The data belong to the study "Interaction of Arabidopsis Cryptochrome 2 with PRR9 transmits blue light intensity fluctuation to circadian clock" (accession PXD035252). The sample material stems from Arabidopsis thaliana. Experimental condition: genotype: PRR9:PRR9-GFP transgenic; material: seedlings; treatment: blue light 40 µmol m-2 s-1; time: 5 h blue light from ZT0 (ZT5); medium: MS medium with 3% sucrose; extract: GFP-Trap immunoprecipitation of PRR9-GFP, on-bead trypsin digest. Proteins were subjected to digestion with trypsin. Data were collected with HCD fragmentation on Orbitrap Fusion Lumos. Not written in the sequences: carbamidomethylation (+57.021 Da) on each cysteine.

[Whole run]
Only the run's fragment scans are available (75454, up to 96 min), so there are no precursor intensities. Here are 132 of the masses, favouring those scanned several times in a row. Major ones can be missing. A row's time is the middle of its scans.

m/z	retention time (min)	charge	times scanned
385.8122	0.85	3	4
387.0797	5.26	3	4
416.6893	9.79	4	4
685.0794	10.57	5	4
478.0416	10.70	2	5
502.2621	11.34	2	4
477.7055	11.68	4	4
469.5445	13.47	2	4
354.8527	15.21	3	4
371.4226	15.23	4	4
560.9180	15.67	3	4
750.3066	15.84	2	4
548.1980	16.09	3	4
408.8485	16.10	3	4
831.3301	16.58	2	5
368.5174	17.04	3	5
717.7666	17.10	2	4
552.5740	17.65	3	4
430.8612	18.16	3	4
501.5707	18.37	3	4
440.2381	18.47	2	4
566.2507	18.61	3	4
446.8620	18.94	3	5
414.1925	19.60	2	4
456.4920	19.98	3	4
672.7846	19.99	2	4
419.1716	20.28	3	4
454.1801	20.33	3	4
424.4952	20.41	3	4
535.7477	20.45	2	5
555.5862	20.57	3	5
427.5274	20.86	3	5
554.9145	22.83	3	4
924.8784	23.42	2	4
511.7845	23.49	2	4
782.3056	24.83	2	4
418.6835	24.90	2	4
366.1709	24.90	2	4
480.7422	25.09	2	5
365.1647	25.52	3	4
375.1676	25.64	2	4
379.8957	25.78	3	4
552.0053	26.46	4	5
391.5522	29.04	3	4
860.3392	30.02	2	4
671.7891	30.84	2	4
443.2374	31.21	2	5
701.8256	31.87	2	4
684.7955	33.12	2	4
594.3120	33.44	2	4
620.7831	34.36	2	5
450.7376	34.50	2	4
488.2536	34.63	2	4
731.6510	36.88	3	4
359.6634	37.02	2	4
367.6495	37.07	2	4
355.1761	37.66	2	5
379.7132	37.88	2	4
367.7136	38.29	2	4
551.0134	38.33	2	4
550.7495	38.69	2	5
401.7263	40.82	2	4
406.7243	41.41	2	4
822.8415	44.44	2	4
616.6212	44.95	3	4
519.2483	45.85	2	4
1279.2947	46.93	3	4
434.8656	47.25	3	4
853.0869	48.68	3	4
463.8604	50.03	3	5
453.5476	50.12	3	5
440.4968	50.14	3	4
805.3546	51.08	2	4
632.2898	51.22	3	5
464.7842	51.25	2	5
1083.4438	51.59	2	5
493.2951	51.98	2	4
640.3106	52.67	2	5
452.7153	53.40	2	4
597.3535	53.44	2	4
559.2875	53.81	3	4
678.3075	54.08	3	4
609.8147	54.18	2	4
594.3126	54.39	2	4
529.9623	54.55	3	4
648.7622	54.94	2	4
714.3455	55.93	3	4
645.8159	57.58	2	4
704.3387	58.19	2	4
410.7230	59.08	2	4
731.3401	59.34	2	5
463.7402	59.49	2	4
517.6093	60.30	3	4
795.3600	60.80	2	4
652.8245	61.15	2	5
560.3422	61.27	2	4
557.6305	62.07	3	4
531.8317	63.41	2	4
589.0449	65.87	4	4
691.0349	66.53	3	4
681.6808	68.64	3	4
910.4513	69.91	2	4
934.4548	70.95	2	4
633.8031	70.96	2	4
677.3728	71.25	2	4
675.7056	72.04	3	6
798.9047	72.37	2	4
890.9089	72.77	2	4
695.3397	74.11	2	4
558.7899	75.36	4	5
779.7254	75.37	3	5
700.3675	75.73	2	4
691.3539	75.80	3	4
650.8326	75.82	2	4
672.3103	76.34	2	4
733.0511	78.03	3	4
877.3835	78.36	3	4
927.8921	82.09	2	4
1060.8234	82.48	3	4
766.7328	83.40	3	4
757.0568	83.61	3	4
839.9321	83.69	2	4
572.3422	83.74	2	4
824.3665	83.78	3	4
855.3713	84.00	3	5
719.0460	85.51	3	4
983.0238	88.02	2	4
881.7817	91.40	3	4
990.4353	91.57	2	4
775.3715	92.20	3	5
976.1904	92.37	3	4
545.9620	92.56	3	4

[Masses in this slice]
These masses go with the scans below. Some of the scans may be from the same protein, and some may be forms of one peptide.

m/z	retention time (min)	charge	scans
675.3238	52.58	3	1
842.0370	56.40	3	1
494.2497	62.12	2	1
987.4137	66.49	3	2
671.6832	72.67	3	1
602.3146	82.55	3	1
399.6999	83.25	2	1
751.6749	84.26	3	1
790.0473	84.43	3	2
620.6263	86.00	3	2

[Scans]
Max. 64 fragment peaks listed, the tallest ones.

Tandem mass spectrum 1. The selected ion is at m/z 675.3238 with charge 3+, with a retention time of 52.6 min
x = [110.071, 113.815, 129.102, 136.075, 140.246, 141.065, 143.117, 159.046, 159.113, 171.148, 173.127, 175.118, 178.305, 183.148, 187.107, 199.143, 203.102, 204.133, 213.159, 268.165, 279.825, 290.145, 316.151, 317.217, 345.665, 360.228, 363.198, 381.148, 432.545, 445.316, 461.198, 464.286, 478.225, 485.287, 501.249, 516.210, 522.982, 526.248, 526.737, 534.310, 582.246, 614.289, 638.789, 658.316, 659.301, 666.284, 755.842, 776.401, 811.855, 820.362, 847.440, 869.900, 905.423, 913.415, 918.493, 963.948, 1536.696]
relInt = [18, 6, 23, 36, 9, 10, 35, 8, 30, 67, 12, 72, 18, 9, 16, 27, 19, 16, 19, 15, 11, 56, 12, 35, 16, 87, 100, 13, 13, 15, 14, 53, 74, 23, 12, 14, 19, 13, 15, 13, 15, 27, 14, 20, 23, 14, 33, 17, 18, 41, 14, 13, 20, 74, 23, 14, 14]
Annotated peaks: 175.12 -> y1 +R | 290.15 -> y2 +D | 345.67 -> y5^2+ +ERD | 582.25 -> y9^2+ | 638.79 -> y10^2+ +L | 755.84 -> y12^2+ +YA | 820.36 -> y13^2+ +E | 869.90 -> y14^2+ +V | 913.42 -> y15^2+ +S | 199.14 -> b2 +VV | 811.86 -> y13-17^2+ | 268.17 -> b3-18 | 659.30 -> b12-17^2+ | 171.15 -> a2 | 316.15 -> internal SVE | 136.08 -> Y immonium
Call: VVSVEYALKDDDERDDR
ID confidence: 99%
Close rivals: none
Protein: Serine/arginine-rich splicing factor RS31 (RS31, P92964)

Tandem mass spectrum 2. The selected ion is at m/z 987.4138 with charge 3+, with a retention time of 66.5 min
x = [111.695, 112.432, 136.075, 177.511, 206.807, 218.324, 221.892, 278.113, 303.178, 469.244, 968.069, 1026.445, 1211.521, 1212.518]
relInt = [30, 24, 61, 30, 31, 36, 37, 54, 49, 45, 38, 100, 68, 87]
Annotated peaks: 303.18 -> y2 +QR | 1026.45 -> y8 | 1211.52 -> y10 +GQ | 278.11 -> b2 +YN | 136.08 -> Y immonium | 1212.52 -> y10 iso1
Call: YNICGIDSSTDGGGSTYGQCSNSQFQR at M+1
ID confidence: 60%
Close rivals: none
Protein: Disease resistance protein RLM3 (RLM3, Q9FT77), if the peptide is right

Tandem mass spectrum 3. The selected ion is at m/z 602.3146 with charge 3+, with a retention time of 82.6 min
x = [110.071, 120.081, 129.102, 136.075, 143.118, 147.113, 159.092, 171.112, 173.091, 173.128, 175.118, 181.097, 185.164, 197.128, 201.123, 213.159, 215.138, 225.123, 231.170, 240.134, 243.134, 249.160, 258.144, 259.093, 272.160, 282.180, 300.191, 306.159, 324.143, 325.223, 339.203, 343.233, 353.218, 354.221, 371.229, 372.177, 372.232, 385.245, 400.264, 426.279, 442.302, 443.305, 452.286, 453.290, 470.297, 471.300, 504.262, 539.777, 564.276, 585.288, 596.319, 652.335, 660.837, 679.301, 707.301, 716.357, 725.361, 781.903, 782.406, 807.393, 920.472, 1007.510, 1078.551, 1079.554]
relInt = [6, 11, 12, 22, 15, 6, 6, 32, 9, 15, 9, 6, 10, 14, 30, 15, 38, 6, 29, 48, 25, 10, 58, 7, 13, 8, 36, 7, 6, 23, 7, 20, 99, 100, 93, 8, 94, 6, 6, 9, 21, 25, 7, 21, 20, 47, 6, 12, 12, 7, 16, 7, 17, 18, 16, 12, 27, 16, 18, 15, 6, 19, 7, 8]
Annotated peaks: 175.12 -> y1 +R | 564.28 -> y5 | 679.30 -> y6 +D | 807.39 -> y7 +K | 920.47 -> y8 +L | 1007.51 -> y9 +S | 504.26 -> y9^2+ | 1078.55 -> y10 +A | 539.78 -> y10^2+ | 596.32 -> y11^2+ +L | 660.84 -> y12^2+ +E | 725.36 -> y13^2+ +E | 781.90 -> y14^2+ +L | 243.13 -> b2 +EL | 716.36 -> y13-18^2+ | 225.12 -> b2-18 | 215.14 -> a2 | 782.41 -> y14^2+ iso1 | 1079.55 -> y10 iso1
Call: ELLEELASLKDTSSNR
ID confidence: 99%
Close rivals: none
Protein: hypothetical protein (AT9943_LOCUS5972, A0A7G2E8T0)

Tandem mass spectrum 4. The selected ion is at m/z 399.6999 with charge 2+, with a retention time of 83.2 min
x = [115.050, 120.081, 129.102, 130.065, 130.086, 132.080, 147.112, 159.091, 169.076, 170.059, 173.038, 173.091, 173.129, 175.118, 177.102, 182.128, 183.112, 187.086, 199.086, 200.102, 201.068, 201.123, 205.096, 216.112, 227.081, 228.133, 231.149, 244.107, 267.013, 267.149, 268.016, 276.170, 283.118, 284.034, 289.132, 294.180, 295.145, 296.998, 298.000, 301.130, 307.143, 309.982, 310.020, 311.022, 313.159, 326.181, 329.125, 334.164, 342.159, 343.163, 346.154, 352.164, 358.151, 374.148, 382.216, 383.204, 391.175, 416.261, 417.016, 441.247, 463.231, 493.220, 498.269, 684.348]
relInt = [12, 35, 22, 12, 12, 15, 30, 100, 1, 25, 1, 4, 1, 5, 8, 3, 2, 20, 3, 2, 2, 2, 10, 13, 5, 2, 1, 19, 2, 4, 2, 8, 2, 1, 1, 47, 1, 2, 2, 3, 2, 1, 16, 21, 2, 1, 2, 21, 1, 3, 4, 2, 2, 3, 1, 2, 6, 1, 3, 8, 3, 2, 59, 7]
Annotated peaks: 147.11 -> y1 +K | 294.18 -> y2 +F | 441.25 -> y3 +F | 498.27 -> y4 +G | 684.35 -> y5 +W | 115.05 -> b2 +GG | 301.13 -> b3 +W | 358.15 -> b4 +G | 129.10 -> y1-18 | 130.09 -> y1-17 | 276.17 -> y2-18 | 334.16 -> y5-17^2+ | 283.12 -> b3-18 | 177.10 -> internal GF-28 | 205.10 -> internal GF | 216.11 -> internal GW-28 | 244.11 -> internal GW | 267.15 -> internal FF-28 | 295.15 -> internal FF | 352.16 -> internal GFF | 391.18 -> internal WGF | 120.08 -> F immonium | 159.09 -> W immonium
Call: GGWGFFK
ID confidence: 99%
Close rivals: none
Protein: Vesicle-associated protein 4-2 (PVA42, Q8VYN2)

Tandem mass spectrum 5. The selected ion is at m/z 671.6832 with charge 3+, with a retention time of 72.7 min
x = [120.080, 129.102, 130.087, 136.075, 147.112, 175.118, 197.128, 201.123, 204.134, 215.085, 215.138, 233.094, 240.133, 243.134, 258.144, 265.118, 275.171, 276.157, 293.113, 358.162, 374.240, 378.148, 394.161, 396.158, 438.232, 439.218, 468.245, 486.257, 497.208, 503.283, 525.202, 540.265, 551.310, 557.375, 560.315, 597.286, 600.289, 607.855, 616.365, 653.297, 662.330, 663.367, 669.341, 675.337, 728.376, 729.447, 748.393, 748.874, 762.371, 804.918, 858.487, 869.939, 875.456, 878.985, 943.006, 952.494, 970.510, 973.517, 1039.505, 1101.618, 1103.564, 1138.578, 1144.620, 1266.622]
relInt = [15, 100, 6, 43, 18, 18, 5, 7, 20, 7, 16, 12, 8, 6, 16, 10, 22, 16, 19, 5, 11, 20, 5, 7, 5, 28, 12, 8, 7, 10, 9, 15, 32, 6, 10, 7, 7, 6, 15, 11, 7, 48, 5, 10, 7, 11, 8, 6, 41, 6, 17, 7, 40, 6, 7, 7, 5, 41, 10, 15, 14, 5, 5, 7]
Annotated peaks: 175.12 -> y1 +R | 560.32 -> y4 +EQK | 675.34 -> y5 +D | 762.37 -> y6 +S | 875.46 -> y7 +L | 438.23 -> y7^2+ | 1103.56 -> y9 +EV | 1266.62 -> y10 +Y | 669.34 -> y11^2+ +A | 804.92 -> y14^2+ +ISA | 1039.51 -> b9 | 1138.58 -> b10 +V | 120.08 -> F immonium | 136.08 -> Y immonium
Call: FKEISAAYEVLSDEQKR
ID confidence: 98%
Close rivals: none
Protein: hypothetical protein (AT9943_LOCUS5972, A0A7G2E8T0)
Further peaks fit a co-eluting peptide: ELKDEILEVAGK (2+), giving 147.11 -> y1 | 204.13 -> y2 | 243.13 -> b2 | 275.17 -> y3 | 374.24 -> y4 | 486.26 -> b4 | 503.28 -> y5 | 616.37 -> y6 | 728.38 -> b6 | 729.45 -> y7 | 858.49 -> y8 | 970.51 -> b8 | 973.52 -> y9 | 1101.62 -> y10

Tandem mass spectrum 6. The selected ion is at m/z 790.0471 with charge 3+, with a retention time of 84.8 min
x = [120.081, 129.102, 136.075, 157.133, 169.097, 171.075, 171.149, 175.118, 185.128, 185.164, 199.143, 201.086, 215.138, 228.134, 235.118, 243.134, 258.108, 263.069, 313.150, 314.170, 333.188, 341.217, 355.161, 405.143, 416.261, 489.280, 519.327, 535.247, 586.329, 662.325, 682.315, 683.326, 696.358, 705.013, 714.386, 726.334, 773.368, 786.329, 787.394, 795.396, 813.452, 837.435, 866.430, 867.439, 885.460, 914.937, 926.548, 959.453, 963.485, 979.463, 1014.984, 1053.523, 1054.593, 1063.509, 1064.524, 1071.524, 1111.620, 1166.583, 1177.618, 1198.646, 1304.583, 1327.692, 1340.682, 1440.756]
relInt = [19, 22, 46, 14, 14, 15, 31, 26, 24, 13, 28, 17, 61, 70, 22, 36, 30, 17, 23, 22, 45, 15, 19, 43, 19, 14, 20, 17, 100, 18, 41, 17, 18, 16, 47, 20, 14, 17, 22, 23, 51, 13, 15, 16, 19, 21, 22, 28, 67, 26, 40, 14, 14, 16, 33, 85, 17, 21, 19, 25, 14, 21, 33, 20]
Annotated peaks: 175.12 -> y1 +R | 333.19 -> y3 +GT | 535.25 -> y5 +SD | 682.32 -> y6 +F | 795.40 -> y7 +I | 866.43 -> y8 +A | 963.49 -> y9 +P | 1064.52 -> y10 +T | 1177.62 -> y11 +I | 1340.68 -> y12 +Y | 837.44 -> y15^2+ +PHV | 1063.51 -> y18^2+ +YCE | 243.13 -> b2 +IE | 1304.58 -> b10 | 662.33 -> y12-17^2+ | 215.14 -> a2 | 120.08 -> F immonium | 136.08 -> Y immonium | 867.44 -> y8 iso1
Call: IEYCEPHVYITPAIFSDGTR
ID confidence: 99%
Close rivals: none
Protein: Disease resistance protein RLM3 (RLM3, Q9FT77)

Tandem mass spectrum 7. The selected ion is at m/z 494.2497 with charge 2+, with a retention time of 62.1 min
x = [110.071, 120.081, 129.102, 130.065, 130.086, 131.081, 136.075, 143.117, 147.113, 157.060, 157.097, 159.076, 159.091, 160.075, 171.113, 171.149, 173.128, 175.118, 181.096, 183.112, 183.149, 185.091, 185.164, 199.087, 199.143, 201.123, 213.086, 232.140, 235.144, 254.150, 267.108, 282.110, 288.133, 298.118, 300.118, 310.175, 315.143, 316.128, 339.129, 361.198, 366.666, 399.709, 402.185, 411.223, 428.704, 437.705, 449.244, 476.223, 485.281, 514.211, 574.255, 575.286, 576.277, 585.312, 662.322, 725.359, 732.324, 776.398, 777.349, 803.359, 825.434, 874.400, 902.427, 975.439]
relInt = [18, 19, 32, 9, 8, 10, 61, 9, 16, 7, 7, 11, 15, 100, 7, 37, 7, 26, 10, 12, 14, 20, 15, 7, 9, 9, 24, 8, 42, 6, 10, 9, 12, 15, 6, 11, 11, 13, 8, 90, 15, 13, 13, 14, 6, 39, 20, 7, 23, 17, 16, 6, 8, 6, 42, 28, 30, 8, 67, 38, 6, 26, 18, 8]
Annotated peaks: 147.11 -> y1 +K | 310.18 -> y2 +Y | 411.22 -> y3 +T | 725.36 -> y5 +WQ | 129.10 -> y1-18 | 130.09 -> y1-17 | 235.14 -> a2 | 136.08 -> Y immonium | 159.09 -> W immonium
Call: YVWQTYK
ID confidence: 95%
Close rivals: none
Protein: Long chain acyl-CoA synthetase 3 (LACS3, Q9C7W4)

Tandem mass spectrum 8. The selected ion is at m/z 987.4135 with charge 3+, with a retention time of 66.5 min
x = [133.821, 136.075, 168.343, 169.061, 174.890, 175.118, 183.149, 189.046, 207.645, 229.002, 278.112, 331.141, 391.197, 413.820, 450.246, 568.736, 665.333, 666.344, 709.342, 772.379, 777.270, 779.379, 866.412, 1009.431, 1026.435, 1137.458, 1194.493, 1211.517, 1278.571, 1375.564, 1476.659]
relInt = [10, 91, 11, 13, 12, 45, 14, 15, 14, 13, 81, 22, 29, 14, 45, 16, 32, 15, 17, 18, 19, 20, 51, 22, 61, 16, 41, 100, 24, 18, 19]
Annotated peaks: 175.12 -> y1 +R | 450.25 -> y3 +FQ | 665.33 -> y5 +SQ | 779.38 -> y6 +N | 866.41 -> y7 +S | 1026.44 -> y8 +C | 1211.52 -> y10 +GQ | 278.11 -> b2 +YN | 391.20 -> b3 +I | 1137.46 -> y9-17 | 1194.49 -> y10-17 | 331.14 -> internal ICG | 136.08 -> Y immonium
Call: YNICGIDSSTDGGGSTYGQCSNSQFQR at M+1
ID confidence: 90%
Close rivals: none
Protein: Disease resistance protein RLM3 (RLM3, Q9FT77)

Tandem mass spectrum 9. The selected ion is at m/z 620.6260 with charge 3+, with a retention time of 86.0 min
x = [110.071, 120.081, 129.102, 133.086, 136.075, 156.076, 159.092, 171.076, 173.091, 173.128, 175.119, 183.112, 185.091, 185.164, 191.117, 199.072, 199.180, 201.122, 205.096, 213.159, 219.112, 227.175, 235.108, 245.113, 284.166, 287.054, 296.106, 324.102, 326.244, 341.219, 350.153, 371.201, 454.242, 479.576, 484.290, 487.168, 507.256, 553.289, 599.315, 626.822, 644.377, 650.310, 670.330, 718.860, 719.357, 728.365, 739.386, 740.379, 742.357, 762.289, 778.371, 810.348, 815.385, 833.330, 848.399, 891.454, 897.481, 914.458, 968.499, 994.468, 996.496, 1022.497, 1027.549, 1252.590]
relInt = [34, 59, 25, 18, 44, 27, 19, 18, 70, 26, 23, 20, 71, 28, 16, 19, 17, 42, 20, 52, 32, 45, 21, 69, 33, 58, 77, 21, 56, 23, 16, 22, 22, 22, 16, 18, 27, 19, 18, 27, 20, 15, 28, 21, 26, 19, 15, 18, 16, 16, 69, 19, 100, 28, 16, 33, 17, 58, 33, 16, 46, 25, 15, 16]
Annotated peaks: 284.17 -> y2 +HK | 371.20 -> y3 +S | 484.29 -> y4 +L | 599.32 -> y5 +D | 728.37 -> y6 +E | 815.39 -> y7 +S | 914.46 -> y8 +V | 1027.55 -> y9 +L | 324.10 -> b2 +CY | 487.17 -> b3 +Y | 762.29 -> b6 +AFG | 833.33 -> b7 +A | 129.10 -> y1-18 | 296.11 -> a2 | 341.22 -> internal GALV | 110.07 -> H immonium | 120.08 -> F immonium | 136.08 -> Y immonium
Call: CYYAFGALVSEDLSHK
ID confidence: 99%
Close rivals: none
Protein: Multiple organellar RNA editing factor 8, chloroplastic/mitochondrial (MORF8, Q9LKA5)

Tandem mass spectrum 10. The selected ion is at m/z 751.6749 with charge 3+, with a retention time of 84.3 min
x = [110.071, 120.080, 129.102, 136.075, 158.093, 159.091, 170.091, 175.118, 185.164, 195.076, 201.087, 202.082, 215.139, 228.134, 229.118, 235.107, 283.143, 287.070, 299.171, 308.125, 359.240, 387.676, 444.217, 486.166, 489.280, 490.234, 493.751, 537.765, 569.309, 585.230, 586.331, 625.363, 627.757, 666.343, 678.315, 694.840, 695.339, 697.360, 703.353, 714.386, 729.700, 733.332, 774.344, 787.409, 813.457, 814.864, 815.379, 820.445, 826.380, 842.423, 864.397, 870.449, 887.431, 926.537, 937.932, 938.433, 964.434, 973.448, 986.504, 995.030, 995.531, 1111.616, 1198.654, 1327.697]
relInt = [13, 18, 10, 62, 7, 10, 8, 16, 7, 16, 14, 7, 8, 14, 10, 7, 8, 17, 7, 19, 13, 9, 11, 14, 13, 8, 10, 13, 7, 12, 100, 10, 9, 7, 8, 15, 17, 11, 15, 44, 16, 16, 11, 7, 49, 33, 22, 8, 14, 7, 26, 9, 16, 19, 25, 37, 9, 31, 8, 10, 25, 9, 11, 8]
Annotated peaks: 175.12 -> y1 +R | 359.24 -> y3 +AI | 537.77 -> y9^2+ | 733.33 -> y12^2+ +FED | 814.86 -> y13^2+ +Y | 864.40 -> y14^2+ +V | 937.93 -> y15^2+ +F | 973.45 -> y16^2+ +A | 308.13 -> b3 +SGY | 158.09 -> y1-17 | 120.08 -> F immonium | 136.08 -> Y immonium | 938.43 -> y15^2+ iso1
Call: SGYAFVYFEDERDAEDAIR
ID confidence: 90%
Close rivals: none
Protein: Serine/arginine-rich splicing factor RS31 (RS31, P92964) (or a close relative)

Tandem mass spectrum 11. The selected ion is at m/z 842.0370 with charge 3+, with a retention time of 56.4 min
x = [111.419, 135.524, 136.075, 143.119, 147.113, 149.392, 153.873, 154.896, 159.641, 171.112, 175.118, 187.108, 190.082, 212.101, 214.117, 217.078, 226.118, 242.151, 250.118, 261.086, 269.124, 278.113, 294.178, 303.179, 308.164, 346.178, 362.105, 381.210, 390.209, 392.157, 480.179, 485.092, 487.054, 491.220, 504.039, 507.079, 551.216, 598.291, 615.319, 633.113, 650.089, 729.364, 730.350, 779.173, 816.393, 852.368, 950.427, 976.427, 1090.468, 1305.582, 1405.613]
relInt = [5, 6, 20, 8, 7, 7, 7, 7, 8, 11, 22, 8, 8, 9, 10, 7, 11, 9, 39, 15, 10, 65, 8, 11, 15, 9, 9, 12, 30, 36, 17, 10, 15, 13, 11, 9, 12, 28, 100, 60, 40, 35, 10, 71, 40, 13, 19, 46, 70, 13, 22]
Annotated peaks: 175.12 -> y1 +R | 303.18 -> y2 +Q | 390.21 -> y3 +S | 615.32 -> y5 +PQ | 308.16 -> y5^2+ | 729.36 -> y6 +N | 816.39 -> y7 +S | 976.43 -> y8 +C | 1090.47 -> y9 +N | 1405.61 -> y12 +TDV | 278.11 -> b2 +NY | 392.16 -> b3 +N | 491.22 -> b4 +V | 598.29 -> y5-17 | 261.09 -> b2-17 | 250.12 -> a2 | 143.12 -> internal GL-28 | 171.11 -> internal GL | 212.10 -> internal PN | 214.12 -> internal NV | 226.12 -> internal PQ | 269.12 -> internal PNG | 136.08 -> Y immonium
Call: NYNVCSPNGLTDVNCSNPQSQR
ID confidence: 99%
Close rivals: none
Protein: Disease resistance protein RLM3 (RLM3, Q9FT77)

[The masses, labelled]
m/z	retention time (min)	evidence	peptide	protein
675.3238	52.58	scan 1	VVSVEYALKDDDERDDR	RS31
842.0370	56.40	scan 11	NYNVCSPNGLTDVNCSNPQSQR	RLM3
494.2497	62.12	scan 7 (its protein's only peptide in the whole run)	YVWQTYK	LACS3 (rests on one peptide)
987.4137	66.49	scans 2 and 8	YNICGIDSSTDGGGSTYGQCSNSQFQR at M+1	RLM3
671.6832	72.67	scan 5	FKEISAAYEVLSDEQKR	hypothetical protein (A0A7G2E8T0)
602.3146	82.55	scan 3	ELLEELASLKDTSSNR	hypothetical protein (A0A7G2E8T0)
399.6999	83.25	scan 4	GGWGFFK	PVA42
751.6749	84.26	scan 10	SGYAFVYFEDERDAEDAIR	RS31 (or a close relative)
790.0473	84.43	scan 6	IEYCEPHVYITPAIFSDGTR	RLM3
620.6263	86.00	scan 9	CYYAFGALVSEDLSHK	MORF8

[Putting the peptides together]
- Scans 1 and 10: 2 peptides of Serine/arginine-rich splicing factor RS31 (RS31, P92964). These scans cover residues 35-53 and 156-172 of its 264 residues. 1 of the peptides could also come from a close relative.
- Scans 3 and 5: 2 peptides of hypothetical protein (AT9943_LOCUS5972, A0A7G2E8T0). These scans cover residues 121-137 and 427-442 of its 505 residues.
- Scans 6, 8 and 11: 3 peptides of Disease resistance protein RLM3 (RLM3, Q9FT77). These scans cover residues 485-511, 541-560 and 658-679 of its 796 residues. Scan 2 may belong here too.